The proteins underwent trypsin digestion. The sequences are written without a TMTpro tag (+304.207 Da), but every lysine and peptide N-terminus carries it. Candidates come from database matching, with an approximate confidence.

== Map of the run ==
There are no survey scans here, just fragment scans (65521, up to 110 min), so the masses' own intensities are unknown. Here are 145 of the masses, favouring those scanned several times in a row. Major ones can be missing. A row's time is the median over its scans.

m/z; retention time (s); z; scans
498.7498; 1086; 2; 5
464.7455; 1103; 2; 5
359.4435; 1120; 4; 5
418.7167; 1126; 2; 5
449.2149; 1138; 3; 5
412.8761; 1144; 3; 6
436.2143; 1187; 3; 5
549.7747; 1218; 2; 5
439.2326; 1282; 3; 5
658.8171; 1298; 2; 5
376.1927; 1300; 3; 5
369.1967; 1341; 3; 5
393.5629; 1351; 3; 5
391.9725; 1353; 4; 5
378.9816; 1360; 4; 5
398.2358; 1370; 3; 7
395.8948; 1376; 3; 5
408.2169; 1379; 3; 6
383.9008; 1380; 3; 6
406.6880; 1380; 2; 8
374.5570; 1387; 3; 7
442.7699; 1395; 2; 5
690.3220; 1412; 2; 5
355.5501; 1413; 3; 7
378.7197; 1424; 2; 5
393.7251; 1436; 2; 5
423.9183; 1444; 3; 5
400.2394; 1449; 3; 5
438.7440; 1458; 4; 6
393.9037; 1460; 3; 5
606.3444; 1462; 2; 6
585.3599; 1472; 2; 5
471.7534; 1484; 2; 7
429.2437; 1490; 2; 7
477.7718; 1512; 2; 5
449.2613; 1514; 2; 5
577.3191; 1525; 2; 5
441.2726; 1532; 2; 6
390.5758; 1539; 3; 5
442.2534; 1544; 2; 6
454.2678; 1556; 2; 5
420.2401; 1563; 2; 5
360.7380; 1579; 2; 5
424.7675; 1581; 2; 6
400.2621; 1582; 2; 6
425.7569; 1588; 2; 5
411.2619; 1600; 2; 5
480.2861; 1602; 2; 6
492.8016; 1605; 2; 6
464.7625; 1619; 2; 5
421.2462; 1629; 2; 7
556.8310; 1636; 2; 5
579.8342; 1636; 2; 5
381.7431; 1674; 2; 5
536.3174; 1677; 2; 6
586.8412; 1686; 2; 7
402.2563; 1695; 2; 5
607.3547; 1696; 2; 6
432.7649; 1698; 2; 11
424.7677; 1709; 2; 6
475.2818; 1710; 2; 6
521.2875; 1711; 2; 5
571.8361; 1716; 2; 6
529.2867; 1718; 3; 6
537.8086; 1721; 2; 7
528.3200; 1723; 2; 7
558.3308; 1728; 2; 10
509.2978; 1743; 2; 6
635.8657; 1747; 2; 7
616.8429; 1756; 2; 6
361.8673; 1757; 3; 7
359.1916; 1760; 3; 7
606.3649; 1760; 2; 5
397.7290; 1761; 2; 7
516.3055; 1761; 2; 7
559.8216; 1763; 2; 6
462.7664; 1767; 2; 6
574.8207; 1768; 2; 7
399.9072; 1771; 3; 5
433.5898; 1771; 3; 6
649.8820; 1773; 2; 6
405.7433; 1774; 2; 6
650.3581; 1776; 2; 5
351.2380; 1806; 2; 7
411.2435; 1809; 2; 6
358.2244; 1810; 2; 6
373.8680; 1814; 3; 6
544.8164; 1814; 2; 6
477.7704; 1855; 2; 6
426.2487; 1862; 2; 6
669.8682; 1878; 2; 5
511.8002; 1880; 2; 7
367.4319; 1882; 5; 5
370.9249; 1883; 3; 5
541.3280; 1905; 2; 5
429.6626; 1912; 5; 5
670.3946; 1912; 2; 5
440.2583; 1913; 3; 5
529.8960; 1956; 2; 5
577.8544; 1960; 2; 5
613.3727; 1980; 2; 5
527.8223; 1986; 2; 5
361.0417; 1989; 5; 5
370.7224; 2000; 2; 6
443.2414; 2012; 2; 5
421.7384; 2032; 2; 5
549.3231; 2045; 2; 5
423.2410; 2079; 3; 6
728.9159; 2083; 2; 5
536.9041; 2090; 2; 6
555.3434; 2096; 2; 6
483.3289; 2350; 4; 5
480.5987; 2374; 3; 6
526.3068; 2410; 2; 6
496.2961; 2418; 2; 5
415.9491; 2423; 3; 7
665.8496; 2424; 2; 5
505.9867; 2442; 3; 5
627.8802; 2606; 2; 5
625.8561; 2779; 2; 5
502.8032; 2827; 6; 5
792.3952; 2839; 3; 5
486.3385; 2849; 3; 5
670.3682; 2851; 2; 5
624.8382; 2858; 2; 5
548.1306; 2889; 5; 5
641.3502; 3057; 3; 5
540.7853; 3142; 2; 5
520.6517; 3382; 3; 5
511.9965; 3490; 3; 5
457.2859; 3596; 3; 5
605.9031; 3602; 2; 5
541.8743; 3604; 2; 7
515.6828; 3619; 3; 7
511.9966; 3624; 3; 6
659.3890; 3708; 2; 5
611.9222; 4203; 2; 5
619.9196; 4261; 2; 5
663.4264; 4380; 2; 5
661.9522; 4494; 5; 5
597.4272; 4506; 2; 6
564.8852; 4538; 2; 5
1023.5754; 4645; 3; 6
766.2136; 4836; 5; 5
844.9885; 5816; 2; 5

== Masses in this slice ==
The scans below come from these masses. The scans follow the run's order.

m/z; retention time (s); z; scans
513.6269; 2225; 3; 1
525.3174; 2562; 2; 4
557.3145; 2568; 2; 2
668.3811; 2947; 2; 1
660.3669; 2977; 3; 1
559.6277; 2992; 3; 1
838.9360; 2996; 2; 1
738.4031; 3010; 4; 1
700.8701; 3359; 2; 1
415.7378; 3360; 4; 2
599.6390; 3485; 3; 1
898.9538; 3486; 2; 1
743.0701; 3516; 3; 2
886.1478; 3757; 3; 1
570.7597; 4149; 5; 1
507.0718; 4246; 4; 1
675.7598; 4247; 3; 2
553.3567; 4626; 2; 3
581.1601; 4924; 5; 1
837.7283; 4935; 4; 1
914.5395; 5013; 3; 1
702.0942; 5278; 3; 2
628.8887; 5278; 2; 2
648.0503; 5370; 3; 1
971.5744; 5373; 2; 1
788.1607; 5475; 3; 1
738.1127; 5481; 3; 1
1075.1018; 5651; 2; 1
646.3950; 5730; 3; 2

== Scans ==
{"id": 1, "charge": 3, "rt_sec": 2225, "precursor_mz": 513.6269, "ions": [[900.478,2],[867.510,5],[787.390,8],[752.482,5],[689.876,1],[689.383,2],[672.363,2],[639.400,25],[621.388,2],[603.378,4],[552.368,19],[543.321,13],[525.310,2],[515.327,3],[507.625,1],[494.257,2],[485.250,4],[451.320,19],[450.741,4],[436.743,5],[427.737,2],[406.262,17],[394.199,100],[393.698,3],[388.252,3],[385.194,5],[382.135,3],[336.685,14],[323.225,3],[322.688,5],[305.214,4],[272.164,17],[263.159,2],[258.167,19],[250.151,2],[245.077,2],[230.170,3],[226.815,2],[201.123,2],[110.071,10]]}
Labelled peaks:
- y1+, 451.320
- y2+, 552.368
- y3+, 639.400
- y4+, 752.482
- y5+, 867.510
- b1+, 406.262
- b2+, 543.321
- b2++, 272.164
- b3+, 672.363
- b3++, 336.685
- b4+, 787.390
- b4++, 394.199
- b5+, 900.478
- b5++, 450.741
- b6++, 494.257
- y3-H2O+, 621.388
- b2-H2O+, 525.310
- b2-H2O++, 263.159
- b4-H2O++, 385.194
- b6-H2O++, 485.250
- a2+, 515.327
- prec-H2O+++, 507.625
- internal-LS, 201.123
- internal-ED, 245.077
- internal-HED, 382.135
- imm H, 110.071
- tag ion, 305.214
Top candidate: THEDLSTK
Confidence in the match: 0.99

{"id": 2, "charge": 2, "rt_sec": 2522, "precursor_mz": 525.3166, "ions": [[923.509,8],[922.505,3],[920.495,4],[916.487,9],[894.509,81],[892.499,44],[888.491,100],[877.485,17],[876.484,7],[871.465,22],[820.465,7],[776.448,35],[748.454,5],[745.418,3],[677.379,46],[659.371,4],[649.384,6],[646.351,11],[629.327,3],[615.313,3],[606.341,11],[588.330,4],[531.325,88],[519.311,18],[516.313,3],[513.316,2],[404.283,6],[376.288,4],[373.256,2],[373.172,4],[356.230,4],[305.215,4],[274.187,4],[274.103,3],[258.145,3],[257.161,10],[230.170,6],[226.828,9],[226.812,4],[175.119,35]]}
Labelled peaks:
- y1+, 175.119
- y2+, 274.187
- y3+, 373.256
- y5+, 531.325
- y6+, 646.351
- b1+, 404.283
- b2+, 519.311
- b3+, 606.341
- b4+, 677.379
- b5+, 776.448
- y2-NH3+, 257.161
- y3-NH3+, 356.230
- y5-H2O+, 513.316
- y6-NH3+, 629.327
- b3-H2O+, 588.330
- b4-H2O+, 659.371
- a1+, 376.288
- a4+, 649.384
- a5+, 748.454
- prec-H2O++, 516.313
- internal-SAV, 258.145
- internal-DSA, 274.103
- internal-DSAV, 373.172
- tag ion, 305.215
Top candidate: VDSAVVR
Confidence in the match: 0.99

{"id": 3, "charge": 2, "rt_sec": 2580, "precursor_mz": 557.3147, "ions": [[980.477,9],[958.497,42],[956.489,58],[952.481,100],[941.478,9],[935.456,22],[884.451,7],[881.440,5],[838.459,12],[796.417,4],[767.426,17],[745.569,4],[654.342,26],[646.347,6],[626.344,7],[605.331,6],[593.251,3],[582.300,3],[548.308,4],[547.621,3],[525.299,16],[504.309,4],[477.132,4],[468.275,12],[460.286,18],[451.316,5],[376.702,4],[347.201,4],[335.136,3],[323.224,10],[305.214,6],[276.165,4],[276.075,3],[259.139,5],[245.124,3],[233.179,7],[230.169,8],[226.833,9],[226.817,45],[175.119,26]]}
Labelled peaks:
- y1+, 175.119
- y2+, 276.165
- y3+, 347.201
- y4+, 460.286
- y6+, 646.347
- b1+, 468.275
- b2+, 525.299
- b3+, 654.342
- b4+, 767.426
- b5+, 838.459
- y2-NH3+, 259.139
- a3+, 626.344
- prec-H2O++, 548.308
- tag ion, 305.214
Top candidate: YGEIATR
Confidence in the match: 0.99

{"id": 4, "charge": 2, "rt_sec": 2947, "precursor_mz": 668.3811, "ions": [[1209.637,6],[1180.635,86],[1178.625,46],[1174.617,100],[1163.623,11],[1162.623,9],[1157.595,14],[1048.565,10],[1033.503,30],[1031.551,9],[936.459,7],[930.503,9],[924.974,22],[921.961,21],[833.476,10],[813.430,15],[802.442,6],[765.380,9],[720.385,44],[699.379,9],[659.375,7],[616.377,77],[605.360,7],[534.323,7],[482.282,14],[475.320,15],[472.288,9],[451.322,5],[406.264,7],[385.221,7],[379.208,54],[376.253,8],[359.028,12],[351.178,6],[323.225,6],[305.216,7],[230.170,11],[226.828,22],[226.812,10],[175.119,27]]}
Labelled peaks:
- y1+, 175.119
- y5+, 616.377
- y7+, 802.442
- y8+, 930.503
- b1+, 406.264
- b2+, 534.323
- b3+, 605.360
- b4+, 720.385
- b5+, 833.476
- b7+, 1048.565
- y3-NH3+, 385.221
- b7-NH3+, 1031.551
- prec-H2O++, 659.375
- tag ion, 305.216
Top candidate: TQADLTNLR
Confidence in the match: 0.99

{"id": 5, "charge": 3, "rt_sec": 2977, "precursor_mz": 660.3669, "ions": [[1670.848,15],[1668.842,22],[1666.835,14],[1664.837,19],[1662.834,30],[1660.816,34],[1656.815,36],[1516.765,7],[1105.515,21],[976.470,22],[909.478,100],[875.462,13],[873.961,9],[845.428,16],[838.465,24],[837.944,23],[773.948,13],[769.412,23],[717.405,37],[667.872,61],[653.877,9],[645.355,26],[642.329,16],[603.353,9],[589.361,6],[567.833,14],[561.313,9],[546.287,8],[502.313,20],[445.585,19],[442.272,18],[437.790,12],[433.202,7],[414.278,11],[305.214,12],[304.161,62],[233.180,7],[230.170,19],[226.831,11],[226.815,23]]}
Labelled peaks:
- y2+, 304.161
- y3+, 433.202
- y4+, 546.287
- y5+, 645.355
- y7+, 845.428
- y8+, 976.470
- y9+, 1105.515
- y10++, 769.412
- b1+, 442.272
- b2++, 437.790
- b3++, 502.313
- b4++, 567.833
- b5++, 603.353
- b6++, 667.872
- b7++, 717.405
- b8++, 773.948
- b9++, 838.465
- a1+, 414.278
- tag ion, 305.214
Top candidate: HKEMAEVLEER
Confidence in the match: 0.99

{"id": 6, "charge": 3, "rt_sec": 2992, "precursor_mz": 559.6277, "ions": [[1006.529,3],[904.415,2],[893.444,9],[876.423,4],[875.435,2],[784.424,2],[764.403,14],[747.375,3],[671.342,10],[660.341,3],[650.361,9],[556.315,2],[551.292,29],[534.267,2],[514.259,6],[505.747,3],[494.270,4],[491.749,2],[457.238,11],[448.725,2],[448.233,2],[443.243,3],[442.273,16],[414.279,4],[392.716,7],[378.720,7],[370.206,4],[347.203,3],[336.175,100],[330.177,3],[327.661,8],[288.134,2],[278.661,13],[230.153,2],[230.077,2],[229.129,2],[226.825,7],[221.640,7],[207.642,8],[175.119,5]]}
Labelled peaks:
- y1+, 175.119
- y3+, 347.203
- y4+, 494.270
- y5+, 551.292
- y6+, 650.361
- y7+, 764.403
- y8+, 893.444
- y9+, 1006.529
- b1+, 442.273
- b1++, 221.640
- b2+, 556.315
- b2++, 278.661
- b3+, 671.342
- b3++, 336.175
- b4+, 784.424
- b4++, 392.716
- b5++, 457.238
- b6++, 514.259
- y2-NH3+, 229.129
- y3-NH3+, 330.177
- y5-NH3+, 534.267
- y7-NH3+, 747.375
- y8-H2O+, 875.435
- y8-NH3+, 876.423
- b3-NH3++, 327.661
- b5-H2O++, 448.233
- b5-NH3++, 448.725
- b6-NH3++, 505.747
- a1+, 414.279
- internal-ND, 230.077
Top candidate: HNDLENVGFTAR
Confidence in the match: 0.99

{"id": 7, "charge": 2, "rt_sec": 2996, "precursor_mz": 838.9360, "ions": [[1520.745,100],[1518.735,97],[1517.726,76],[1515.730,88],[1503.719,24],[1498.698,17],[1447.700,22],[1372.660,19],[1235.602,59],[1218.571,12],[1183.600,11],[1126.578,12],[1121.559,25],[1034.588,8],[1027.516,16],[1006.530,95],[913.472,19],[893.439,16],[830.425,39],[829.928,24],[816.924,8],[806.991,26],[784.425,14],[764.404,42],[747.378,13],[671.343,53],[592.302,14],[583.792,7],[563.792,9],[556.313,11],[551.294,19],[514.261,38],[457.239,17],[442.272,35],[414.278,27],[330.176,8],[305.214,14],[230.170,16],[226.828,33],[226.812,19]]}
Same neutral mass as scan 6, at another charge and at about the same time. Shared peaks include scan 6's b2+, b3+, b4+, b6++, y5+, y7+, y8+ and y9+.
Labelled peaks:
- y5+, 551.294
- y7+, 764.404
- y8+, 893.439
- y9+, 1006.530
- y10+, 1121.559
- y11+, 1235.602
- b1+, 442.272
- b2+, 556.313
- b3+, 671.343
- b4+, 784.425
- b5+, 913.472
- b6+, 1027.516
- b6++, 514.261
- b7+, 1126.578
- b7++, 563.792
- b8+, 1183.600
- b8++, 592.302
- y3-NH3+, 330.176
- y7-NH3+, 747.378
- y11-NH3+, 1218.571
- b8-NH3++, 583.792
- a1+, 414.278
- prec-H2O++, 829.928
- prec-NH3++, 830.425
- tag ion, 305.214
Top candidate: HNDLENVGFTAR
Confidence in the match: 0.99

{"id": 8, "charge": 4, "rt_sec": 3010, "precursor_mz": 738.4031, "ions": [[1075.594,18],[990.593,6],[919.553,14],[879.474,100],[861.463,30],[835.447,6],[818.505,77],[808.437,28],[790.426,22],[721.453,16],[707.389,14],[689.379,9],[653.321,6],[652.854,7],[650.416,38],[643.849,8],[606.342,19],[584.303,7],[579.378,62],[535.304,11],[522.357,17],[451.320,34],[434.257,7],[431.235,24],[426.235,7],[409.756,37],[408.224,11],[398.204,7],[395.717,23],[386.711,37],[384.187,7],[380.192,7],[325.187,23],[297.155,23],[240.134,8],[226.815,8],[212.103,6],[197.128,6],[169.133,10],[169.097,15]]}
Labelled peaks:
- y1+, 451.320
- y2+, 522.357
- y3+, 579.378
- y4+, 650.416
- y5+, 721.453
- y6+, 818.505
- y6++, 409.756
- y7+, 919.553
- y8+, 990.593
- b1+, 434.257
- b2+, 535.304
- b3+, 606.342
- b4+, 707.389
- b5+, 808.437
- b6+, 879.474
- b8+, 1075.594
- b4-H2O+, 689.379
- b5-H2O+, 790.426
- b6-H2O+, 861.463
- internal-AP, 169.097
- internal-PV-CO, 169.133
- internal-PV, 197.128
- internal-PAA, 240.134
- internal-PAQ, 297.155
- internal-PVQ, 325.187
- internal-SPAQ, 384.187
- internal-PAQT, 398.204
- internal-PVQT, 426.235
- internal-PVQTAS, 584.303
Top candidate: ETATTAPVQTASPAQTTATPAAGAK
Confidence in the match: 0.99

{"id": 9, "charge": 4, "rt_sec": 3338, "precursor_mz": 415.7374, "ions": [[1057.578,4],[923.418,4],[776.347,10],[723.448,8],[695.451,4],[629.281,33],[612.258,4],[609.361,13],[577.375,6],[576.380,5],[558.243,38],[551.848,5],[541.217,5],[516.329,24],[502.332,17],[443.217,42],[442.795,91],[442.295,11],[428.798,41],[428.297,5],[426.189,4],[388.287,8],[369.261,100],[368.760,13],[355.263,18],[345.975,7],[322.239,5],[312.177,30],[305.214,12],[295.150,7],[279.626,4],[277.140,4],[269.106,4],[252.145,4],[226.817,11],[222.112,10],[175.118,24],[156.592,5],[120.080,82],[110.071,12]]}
Labelled peaks:
- y1+, 175.118
- y2+, 312.177
- y2++, 156.592
- y3+, 443.217
- y3++, 222.112
- y4+, 558.243
- y4++, 279.626
- y5+, 629.281
- y6+, 776.347
- y7+, 923.418
- b1++, 369.261
- b2++, 442.795
- b3++, 516.329
- b4++, 551.848
- b5++, 609.361
- y2-NH3+, 295.150
- y3-NH3+, 426.189
- y4-NH3+, 541.217
- y5-NH3+, 612.258
- internal-MH, 269.106
- imm H, 110.071
- imm F, 120.080
- tag ion, 305.214
Top candidate: KFFADMHR
Confidence in the match: 0.99

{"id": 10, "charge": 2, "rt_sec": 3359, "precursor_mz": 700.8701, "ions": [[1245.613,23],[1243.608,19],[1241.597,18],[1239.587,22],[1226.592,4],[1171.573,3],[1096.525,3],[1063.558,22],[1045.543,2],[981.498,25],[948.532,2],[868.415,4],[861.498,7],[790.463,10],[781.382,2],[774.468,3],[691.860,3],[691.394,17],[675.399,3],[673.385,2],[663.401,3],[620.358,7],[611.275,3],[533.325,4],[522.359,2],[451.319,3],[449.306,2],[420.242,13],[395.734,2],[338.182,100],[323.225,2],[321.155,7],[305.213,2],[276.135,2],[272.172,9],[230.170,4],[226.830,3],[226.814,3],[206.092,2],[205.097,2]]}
Labelled peaks:
- y2+, 338.182
- y5+, 611.275
- y7+, 781.382
- y8+, 868.415
- y9+, 981.498
- b1+, 420.242
- b2+, 533.325
- b3+, 620.358
- b4+, 691.394
- b5+, 790.463
- b6+, 861.498
- b7+, 948.532
- b8+, 1063.558
- y2-NH3+, 321.155
- b4-H2O+, 673.385
- b8-H2O+, 1045.543
- a4+, 663.401
- prec-H2O++, 691.860
- tag ion, 305.213
Top candidate: DLSAVASDYR
Confidence in the match: 0.99

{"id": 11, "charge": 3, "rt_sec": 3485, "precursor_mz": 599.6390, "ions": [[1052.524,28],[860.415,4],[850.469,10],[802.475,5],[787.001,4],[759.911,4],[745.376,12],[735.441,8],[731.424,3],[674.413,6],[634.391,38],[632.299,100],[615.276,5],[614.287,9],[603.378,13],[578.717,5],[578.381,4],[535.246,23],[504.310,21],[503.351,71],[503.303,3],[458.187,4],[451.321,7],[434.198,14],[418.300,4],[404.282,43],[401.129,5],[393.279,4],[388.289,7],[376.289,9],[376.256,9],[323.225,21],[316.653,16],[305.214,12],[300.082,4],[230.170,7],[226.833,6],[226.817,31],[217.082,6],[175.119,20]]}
Labelled peaks:
- y1+, 175.119
- y4+, 434.198
- y5+, 535.246
- y6+, 632.299
- y6++, 316.653
- y7+, 745.376
- y8+, 860.415
- b1+, 404.282
- b2+, 503.351
- b3+, 634.391
- b4+, 735.441
- b5+, 850.469
- b7+, 1052.524
- y6-H2O+, 614.287
- y6-NH3+, 615.276
- a1+, 376.289
- internal-TD, 217.082
- internal-PTGSD, 458.187
- tag ion, 305.214
Top candidate: VVMTDSDLPTGSDR
Confidence in the match: 0.99

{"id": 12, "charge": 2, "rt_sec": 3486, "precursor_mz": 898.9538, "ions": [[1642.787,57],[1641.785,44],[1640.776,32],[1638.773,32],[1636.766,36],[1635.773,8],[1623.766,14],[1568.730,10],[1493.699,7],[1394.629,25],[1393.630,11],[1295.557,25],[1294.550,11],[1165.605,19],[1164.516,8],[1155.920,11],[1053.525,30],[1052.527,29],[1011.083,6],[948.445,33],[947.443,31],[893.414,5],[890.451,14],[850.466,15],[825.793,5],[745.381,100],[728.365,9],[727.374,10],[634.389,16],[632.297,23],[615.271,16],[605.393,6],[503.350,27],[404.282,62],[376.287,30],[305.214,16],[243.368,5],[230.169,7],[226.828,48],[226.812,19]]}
The same neutral mass as scan 11, at another charge and at about the same time. The peaks in common include scan 11's b1+, b2+, b3+, b5+, b7+, y6+ and y7+.
Labelled peaks:
- y6+, 632.297
- y7+, 745.381
- y9+, 947.443
- y12+, 1294.550
- y13+, 1393.630
- b1+, 404.282
- b2+, 503.350
- b3+, 634.389
- b5+, 850.466
- b7+, 1052.527
- b8+, 1165.605
- y6-NH3+, 615.271
- y7-H2O+, 727.374
- y7-NH3+, 728.365
- a1+, 376.287
- prec-NH3++, 890.451
- tag ion, 305.214
- y9+ isotope, 948.445
- b7+ isotope, 1053.525
Top candidate: VVMTDSDLPTGSDR
Confidence in the match: 0.90

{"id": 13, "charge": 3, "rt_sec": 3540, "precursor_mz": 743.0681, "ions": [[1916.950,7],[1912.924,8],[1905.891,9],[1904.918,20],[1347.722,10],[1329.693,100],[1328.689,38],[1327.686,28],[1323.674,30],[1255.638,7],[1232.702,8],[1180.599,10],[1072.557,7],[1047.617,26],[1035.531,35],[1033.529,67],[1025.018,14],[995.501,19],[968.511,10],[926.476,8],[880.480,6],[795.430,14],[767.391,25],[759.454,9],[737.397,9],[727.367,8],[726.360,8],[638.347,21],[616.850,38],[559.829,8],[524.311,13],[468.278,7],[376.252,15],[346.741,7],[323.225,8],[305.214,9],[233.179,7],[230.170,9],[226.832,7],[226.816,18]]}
Labelled peaks: -
Top candidate: not identified

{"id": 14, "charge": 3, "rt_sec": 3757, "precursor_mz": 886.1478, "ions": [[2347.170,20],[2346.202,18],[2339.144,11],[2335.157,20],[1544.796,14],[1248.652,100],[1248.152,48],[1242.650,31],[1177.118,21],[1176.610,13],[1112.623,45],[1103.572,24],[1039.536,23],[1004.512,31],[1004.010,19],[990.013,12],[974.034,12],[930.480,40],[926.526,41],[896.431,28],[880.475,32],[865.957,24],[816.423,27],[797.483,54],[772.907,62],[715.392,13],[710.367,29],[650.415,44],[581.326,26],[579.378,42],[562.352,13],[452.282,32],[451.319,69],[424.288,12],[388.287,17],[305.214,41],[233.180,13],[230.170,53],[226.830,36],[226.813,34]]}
Labelled peaks:
- y1+, 451.319
- y2+, 579.378
- y3+, 650.415
- y4+, 797.483
- y5+, 926.526
- y7+, 1112.623
- y12++, 974.034
- b1+, 452.282
- b2+, 581.326
- b3+, 710.367
- b5+, 896.431
- b7++, 715.392
- b8+, 1544.796
- b8++, 772.907
- b9++, 816.423
- b10++, 865.957
- b11++, 930.480
- b12++, 1004.010
- b13++, 1039.536
- y2-NH3+, 562.352
- a1+, 424.288
- prec-NH3+++, 880.475
- tag ion, 305.214
- b12++ isotope, 1004.512
Top candidate: FEEGETKDSVEFAQK
Confidence in the match: 0.99

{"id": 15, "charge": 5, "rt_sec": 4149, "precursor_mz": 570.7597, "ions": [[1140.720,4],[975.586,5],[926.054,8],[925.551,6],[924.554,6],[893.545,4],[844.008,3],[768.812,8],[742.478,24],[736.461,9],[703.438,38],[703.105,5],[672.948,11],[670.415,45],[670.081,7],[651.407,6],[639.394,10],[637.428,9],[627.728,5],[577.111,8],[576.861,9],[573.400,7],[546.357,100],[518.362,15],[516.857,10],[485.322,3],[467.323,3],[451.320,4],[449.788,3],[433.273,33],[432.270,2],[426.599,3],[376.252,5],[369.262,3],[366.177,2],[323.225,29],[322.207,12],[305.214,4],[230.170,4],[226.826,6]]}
Labelled peaks: -
Top candidate: unidentified

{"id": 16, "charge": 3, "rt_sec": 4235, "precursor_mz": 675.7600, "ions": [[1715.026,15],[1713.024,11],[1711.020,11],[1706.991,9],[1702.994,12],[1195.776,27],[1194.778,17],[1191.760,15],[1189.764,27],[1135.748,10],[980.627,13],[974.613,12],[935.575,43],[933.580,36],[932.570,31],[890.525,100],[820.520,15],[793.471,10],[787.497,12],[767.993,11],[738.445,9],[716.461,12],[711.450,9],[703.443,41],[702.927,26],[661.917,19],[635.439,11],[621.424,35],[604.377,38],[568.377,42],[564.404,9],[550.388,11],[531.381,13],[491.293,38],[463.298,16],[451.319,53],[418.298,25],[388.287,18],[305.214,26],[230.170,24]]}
Labelled peaks:
- y1+, 451.319
- y2+, 550.388
- y3+, 621.424
- y5+, 793.471
- y6+, 890.525
- y7++, 661.917
- y8++, 711.450
- y9++, 767.993
- b1+, 491.293
- b2+, 604.377
- b3+, 703.443
- b4+, 1135.748
- b4++, 568.377
- b7++, 702.927
- b8++, 738.445
- a1+, 463.298
- tag ion, 305.214
Top candidate: WLVKPGDAVK
Confidence in the match: 0.99

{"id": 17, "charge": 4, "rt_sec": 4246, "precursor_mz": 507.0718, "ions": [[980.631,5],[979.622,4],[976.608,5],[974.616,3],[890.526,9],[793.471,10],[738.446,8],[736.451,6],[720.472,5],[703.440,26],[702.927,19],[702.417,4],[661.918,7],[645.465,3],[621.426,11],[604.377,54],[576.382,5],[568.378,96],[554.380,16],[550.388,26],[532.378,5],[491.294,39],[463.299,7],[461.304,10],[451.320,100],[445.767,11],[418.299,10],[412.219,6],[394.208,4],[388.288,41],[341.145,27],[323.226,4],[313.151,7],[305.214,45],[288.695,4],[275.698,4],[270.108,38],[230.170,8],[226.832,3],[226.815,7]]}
Same neutral mass as scan 16, at another charge and at about the same time. Shared peaks include scan 16's b7++, b8++, y1+, y2+, y3+, y5+, y6+ and y7++.
Labelled peaks:
- y1+, 451.320
- y2+, 550.388
- y2++, 275.698
- y3+, 621.426
- y4+, 736.451
- y5+, 793.471
- y6+, 890.526
- y6++, 445.767
- y7++, 661.918
- b1+, 491.294
- b2+, 604.377
- b3+, 703.440
- b4++, 568.378
- b7++, 702.927
- b8++, 738.446
- y2-H2O+, 532.378
- a1+, 463.299
- a2+, 576.382
- internal-PGD, 270.108
- internal-PGDA, 341.145
- internal-LVK, 645.465
- tag ion, 305.214
Top candidate: WLVKPGDAVK
Confidence in the match: 0.99

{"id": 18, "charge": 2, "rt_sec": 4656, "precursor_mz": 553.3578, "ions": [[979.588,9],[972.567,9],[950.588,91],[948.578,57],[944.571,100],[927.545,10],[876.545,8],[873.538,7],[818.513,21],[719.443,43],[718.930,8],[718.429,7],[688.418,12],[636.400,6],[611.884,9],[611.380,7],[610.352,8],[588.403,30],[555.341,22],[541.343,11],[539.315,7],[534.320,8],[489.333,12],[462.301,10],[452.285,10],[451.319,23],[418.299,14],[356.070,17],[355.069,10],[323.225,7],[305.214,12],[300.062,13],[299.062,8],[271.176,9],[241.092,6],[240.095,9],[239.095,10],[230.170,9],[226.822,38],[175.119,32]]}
Labelled peaks:
- y1+, 175.119
- y6+, 688.418
- b1+, 418.299
- b2+, 489.333
- b3+, 588.403
- b4+, 719.443
- b5+, 818.513
- y2-NH3+, 271.176
- tag ion, 305.214
Top candidate: LAVMVLR
Confidence in the match: 0.98

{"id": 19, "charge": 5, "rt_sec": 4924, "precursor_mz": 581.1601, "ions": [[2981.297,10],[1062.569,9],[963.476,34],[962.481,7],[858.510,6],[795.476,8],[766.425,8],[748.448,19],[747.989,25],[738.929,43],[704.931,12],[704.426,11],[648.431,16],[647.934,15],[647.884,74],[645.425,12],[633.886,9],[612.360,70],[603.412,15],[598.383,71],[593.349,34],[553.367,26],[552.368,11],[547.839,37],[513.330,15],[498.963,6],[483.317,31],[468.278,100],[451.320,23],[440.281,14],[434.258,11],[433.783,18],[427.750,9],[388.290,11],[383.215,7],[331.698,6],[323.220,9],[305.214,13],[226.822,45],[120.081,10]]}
Labelled peaks:
- y3+, 383.215
- y5+, 593.349
- y6++, 513.330
- y8++, 598.383
- b1+, 434.258
- b2++, 433.783
- b3++, 483.317
- b4++, 547.839
- b5++, 612.360
- b6++, 647.884
- b7++, 704.426
- b8-H2O++, 738.929
- b9-H2O++, 795.476
- internal-GLK, 603.412
- tag ion, 305.214
- b7++ isotope, 704.931
Top candidate: EKVEEAISLVGLKPLAHR
Confidence in the match: 0.99

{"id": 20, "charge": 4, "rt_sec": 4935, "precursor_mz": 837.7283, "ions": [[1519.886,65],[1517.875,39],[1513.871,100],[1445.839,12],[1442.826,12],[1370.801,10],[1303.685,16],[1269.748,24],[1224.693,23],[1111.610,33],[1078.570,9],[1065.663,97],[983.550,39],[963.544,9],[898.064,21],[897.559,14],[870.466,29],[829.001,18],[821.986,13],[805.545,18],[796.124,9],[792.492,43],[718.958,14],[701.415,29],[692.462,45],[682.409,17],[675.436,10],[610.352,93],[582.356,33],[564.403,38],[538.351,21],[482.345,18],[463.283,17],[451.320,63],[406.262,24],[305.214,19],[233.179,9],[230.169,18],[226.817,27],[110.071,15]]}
Labelled peaks:
- y1+, 451.320
- y2+, 538.351
- y3+, 701.415
- y5+, 963.544
- y6+, 1078.570
- y8+, 1303.685
- b3++, 482.345
- b8++, 718.958
- b9++, 792.492
- b11++, 897.559
- b13+++, 682.409
- imm H, 110.071
- tag ion, 305.214
- b11++ isotope, 898.064
Top candidate: LLKPYVGGFPLHNPQDYVYSK
Confidence in the match: 0.99
Likely co-fragmented peptide: TGFPYIQLK, 2+, precursor 838.01. Ions: b2+ 463.283, y2+ 564.403, b3+ 610.352, y3+ 692.462, y4+ 805.545, b5+ 870.466, b6+ 983.550, y6+ 1065.663, b7+ 1111.610, b8+ 1224.693, y8+ 1269.748

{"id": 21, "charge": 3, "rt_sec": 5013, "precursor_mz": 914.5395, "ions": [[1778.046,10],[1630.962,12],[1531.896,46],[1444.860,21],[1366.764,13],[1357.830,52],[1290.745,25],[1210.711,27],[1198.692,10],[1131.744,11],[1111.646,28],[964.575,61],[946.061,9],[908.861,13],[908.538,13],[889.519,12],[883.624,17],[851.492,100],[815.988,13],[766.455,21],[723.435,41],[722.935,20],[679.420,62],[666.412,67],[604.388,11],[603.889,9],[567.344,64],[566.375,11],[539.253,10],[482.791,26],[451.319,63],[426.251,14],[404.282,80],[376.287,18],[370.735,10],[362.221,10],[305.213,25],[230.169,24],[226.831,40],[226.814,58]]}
Labelled peaks:
- y1+, 451.319
- y2+, 883.624
- y4+, 1131.744
- y4++, 566.375
- y6+, 1357.830
- y6++, 679.420
- y7+, 1444.860
- y7++, 722.935
- y8+, 1531.896
- y8++, 766.455
- y9+, 1630.962
- y9++, 815.988
- y10+, 1778.046
- y10++, 889.519
- y11++, 946.061
- b1+, 404.282
- b2+, 567.344
- b3+, 666.412
- b4+, 723.435
- b5+, 851.492
- b6+, 964.575
- b7+, 1111.646
- b8+, 1210.711
- b10-H2O+, 1366.764
- a1+, 376.287
- prec-H2O+++, 908.538
- prec-NH3+++, 908.861
- tag ion, 305.213
Top candidate: VYVGQLFVSSPETFKK
Confidence in the match: 0.99

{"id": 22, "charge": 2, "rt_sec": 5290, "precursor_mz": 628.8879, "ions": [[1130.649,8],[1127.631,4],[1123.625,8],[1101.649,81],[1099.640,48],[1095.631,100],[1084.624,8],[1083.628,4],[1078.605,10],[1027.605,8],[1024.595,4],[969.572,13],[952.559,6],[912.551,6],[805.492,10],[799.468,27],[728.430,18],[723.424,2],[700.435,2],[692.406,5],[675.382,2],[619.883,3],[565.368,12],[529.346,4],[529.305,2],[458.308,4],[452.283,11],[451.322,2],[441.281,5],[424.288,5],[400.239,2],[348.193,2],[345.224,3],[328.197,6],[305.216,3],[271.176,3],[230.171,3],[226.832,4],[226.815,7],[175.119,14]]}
Labelled peaks:
- y1+, 175.119
- y3+, 345.224
- y4+, 458.308
- y5+, 529.346
- y6+, 692.406
- y7+, 805.492
- b1+, 452.283
- b2+, 565.368
- b3+, 728.430
- b4+, 799.468
- b5+, 912.551
- b6+, 969.572
- y2-NH3+, 271.176
- y3-NH3+, 328.197
- y4-NH3+, 441.281
- y6-NH3+, 675.382
- a1+, 424.288
- a3+, 700.435
- prec-H2O++, 619.883
- internal-LYA, 348.193
- tag ion, 305.216
Top candidate: FLYALGIR
Confidence in the match: 0.99

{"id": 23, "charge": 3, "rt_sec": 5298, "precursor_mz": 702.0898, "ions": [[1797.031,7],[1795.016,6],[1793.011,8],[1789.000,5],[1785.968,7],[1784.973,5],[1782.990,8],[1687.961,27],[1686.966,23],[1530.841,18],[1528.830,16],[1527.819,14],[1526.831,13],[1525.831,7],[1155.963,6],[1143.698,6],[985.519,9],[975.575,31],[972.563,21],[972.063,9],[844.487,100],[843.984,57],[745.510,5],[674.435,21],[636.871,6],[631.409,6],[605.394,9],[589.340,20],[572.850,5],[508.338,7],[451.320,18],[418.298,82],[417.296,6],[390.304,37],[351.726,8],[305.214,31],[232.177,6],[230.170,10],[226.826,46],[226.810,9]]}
Labelled peaks:
- y1+, 451.320
- y2+, 508.338
- y3+, 605.394
- y4++, 351.726
- y7+, 1143.698
- y8++, 636.871
- y12+, 1686.966
- y12++, 843.984
- b1+, 418.298
- a1+, 390.304
- tag ion, 305.214
- y12++ isotope, 844.487
- y12+ isotope, 1687.961
Top candidate: IPGFLEWVRPPGK
Confidence in the match: 0.99

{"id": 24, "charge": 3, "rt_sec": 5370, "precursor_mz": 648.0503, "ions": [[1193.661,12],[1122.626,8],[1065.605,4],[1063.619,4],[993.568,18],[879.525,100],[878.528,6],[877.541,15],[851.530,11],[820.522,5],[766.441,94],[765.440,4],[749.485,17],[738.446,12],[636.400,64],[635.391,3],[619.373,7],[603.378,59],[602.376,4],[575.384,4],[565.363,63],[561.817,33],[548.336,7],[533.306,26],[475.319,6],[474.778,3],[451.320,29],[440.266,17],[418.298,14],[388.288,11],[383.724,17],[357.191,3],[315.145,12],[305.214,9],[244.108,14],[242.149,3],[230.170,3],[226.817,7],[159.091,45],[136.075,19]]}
Labelled peaks:
- y1+, 451.320
- y2+, 565.363
- y3+, 636.400
- y4+, 749.485
- y5+, 820.522
- y6+, 877.541
- y7+, 1063.619
- b1+, 418.298
- b2+, 475.319
- b3+, 603.378
- b4+, 766.441
- b5+, 879.525
- b6+, 1065.605
- b7+, 1122.626
- b8+, 1193.661
- y2-NH3+, 548.336
- y3-NH3+, 619.373
- a3+, 575.384
- a4+, 738.446
- a5+, 851.530
- internal-GAL, 242.149
- internal-WG, 244.108
- internal-WGA, 315.145
- internal-LWG, 357.191
- imm Y, 136.075
- imm W, 159.091
- tag ion, 305.214
Top candidate: IGQYLWGALANK
Confidence in the match: 0.99

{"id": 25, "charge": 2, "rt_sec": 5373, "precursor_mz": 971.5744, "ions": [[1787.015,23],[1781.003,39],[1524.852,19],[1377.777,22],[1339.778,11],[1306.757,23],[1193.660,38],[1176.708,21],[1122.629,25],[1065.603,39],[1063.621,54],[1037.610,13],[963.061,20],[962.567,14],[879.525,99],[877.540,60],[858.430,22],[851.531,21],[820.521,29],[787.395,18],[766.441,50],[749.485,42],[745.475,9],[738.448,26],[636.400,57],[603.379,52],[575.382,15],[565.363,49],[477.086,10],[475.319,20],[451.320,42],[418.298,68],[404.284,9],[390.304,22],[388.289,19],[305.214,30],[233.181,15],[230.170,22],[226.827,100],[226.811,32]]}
The same neutral mass as scan 24, at another charge and at about the same time. Recurring here: that scan's b8+, y1+, y2+, y3+, y4+, y5+, y6+ and y7+.
Labelled peaks:
- y1+, 451.320
- y2+, 565.363
- y3+, 636.400
- y4+, 749.485
- y5+, 820.521
- y6+, 877.540
- y7+, 1063.621
- y8+, 1176.708
- y9+, 1339.778
- y11+, 1524.852
- b1+, 418.298
- b2+, 475.319
- b3+, 603.379
- b4+, 766.441
- b5+, 879.525
- b6+, 1065.603
- b7+, 1122.629
- b8+, 1193.660
- b9+, 1306.757
- b10+, 1377.777
- a1+, 390.304
- a3+, 575.382
- a4+, 738.448
- a5+, 851.531
- a6+, 1037.610
- prec-H2O++, 962.567
- prec-NH3++, 963.061
- tag ion, 305.214
Top candidate: IGQYLWGALANK
Confidence in the match: 0.99

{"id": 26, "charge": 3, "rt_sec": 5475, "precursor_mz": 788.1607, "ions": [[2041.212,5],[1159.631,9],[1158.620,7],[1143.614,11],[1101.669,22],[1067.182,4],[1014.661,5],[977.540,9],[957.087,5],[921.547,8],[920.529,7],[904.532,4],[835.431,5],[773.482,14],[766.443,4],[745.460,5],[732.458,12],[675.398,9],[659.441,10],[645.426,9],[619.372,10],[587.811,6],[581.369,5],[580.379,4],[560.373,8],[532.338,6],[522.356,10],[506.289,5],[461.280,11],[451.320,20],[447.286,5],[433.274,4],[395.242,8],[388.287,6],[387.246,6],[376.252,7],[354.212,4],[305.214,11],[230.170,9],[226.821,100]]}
Labelled peaks:
- y1+, 451.320
- y3+, 1014.661
- y4++, 581.369
- b1+, 376.252
- b2+, 447.286
- b3+, 560.373
- b4+, 659.441
- tag ion, 305.214
Top candidate: AALVTSGLLAFMKK
Confidence in the match: 0.95

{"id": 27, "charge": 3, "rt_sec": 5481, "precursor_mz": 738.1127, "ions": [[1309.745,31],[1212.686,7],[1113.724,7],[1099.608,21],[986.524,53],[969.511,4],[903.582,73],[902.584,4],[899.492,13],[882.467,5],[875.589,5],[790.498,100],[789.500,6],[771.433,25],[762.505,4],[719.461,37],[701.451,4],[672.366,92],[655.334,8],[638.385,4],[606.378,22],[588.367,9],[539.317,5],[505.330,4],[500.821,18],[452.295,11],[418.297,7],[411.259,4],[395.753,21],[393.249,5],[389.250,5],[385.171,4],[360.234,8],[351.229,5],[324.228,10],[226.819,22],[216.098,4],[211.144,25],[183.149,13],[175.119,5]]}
Labelled peaks:
- y1+, 175.119
- y3+, 389.250
- y6+, 672.366
- y7+, 771.433
- y8+, 899.492
- y9+, 986.524
- y10+, 1099.608
- y11+, 1212.686
- y12+, 1309.745
- b1+, 418.297
- b2+, 505.330
- b3+, 606.378
- b4+, 719.461
- b5+, 790.498
- b6+, 903.582
- b8+, 1113.724
- y6-NH3+, 655.334
- y8-NH3+, 882.467
- b3-H2O+, 588.367
- b4-H2O+, 701.451
- a5+, 762.505
- a6+, 875.589
- internal-LP-CO, 183.149
- internal-LP, 211.144
- internal-SQ, 216.098
- internal-LPL, 324.228
- internal-PGET, 385.171
- internal-PLIS, 411.259
- internal-PLISQ, 539.317
- internal-PLISQV, 638.385
Top candidate: LSTLALPLISQVPGETLR
Confidence in the match: 0.99

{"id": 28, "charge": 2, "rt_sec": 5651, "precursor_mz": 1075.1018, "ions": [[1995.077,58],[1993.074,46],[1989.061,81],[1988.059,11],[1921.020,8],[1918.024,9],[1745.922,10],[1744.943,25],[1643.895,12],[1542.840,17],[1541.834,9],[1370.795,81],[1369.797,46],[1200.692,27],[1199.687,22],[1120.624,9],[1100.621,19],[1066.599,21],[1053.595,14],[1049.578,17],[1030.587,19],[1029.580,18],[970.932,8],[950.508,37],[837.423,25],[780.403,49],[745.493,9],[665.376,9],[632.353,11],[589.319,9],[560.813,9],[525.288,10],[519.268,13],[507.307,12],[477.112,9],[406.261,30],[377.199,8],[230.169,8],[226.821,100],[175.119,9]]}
Labelled peaks:
- y1+, 175.119
- y3+, 377.199
- y5+, 519.268
- y6+, 632.353
- y10+, 1029.580
- y11+, 1100.621
- y12+, 1199.687
- y14+, 1369.797
- y16+, 1541.834
- b1+, 406.261
- b2+, 507.307
- b4+, 665.376
- b5+, 780.403
- b6+, 837.423
- b7+, 950.508
- b8+, 1049.578
- b9+, 1120.624
- y10+ isotope, 1030.587
- y12+ isotope, 1200.692
Top candidate: TTTGDGIVAGLQVLAAMAR
Confidence in the match: 0.99

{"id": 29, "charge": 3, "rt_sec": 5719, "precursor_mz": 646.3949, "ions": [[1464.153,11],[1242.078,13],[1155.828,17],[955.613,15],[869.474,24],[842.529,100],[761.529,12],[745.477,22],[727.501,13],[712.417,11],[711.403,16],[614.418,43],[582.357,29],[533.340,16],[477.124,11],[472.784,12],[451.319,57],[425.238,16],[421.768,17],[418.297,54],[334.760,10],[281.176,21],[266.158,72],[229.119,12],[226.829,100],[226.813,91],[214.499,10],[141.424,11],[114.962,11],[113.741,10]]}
Labelled peaks:
- y1+, 451.319
- y2+, 582.357
- y3+, 711.403
- y5+, 869.474
- b1+, 418.297
- b3+, 614.418
- b4+, 727.501
- b5+, 842.529
- b6+, 955.613
- internal-LD, 229.119
- internal-PVLD, 425.238
Top candidate: LPVLDLISAEMK
Confidence in the match: 0.99

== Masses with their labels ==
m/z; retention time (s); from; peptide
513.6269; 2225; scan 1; THEDLSTK
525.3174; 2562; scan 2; VDSAVVR
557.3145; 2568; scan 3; YGEIATR
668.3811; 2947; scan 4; TQADLTNLR
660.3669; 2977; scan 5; HKEMAEVLEER
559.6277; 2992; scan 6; HNDLENVGFTAR
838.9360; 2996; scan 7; HNDLENVGFTAR
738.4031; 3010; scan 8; ETATTAPVQTASPAQTTATPAAGAK
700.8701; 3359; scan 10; DLSAVASDYR
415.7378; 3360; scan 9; KFFADMHR
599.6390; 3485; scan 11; VVMTDSDLPTGSDR
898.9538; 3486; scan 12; VVMTDSDLPTGSDR
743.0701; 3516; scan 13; no label
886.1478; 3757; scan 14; FEEGETKDSVEFAQK
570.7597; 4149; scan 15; no label
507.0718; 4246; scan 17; WLVKPGDAVK
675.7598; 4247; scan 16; WLVKPGDAVK
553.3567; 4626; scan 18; LAVMVLR
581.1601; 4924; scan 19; EKVEEAISLVGLKPLAHR
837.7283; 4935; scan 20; LLKPYVGGFPLHNPQDYVYSK
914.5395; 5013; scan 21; VYVGQLFVSSPETFKK
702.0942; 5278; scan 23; IPGFLEWVRPPGK
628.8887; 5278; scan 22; FLYALGIR
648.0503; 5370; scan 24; IGQYLWGALANK
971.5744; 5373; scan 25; IGQYLWGALANK
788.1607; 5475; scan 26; AALVTSGLLAFMKK
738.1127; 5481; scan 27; LSTLALPLISQVPGETLR
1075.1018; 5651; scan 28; TTTGDGIVAGLQVLAAMAR
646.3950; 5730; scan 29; LPVLDLISAEMK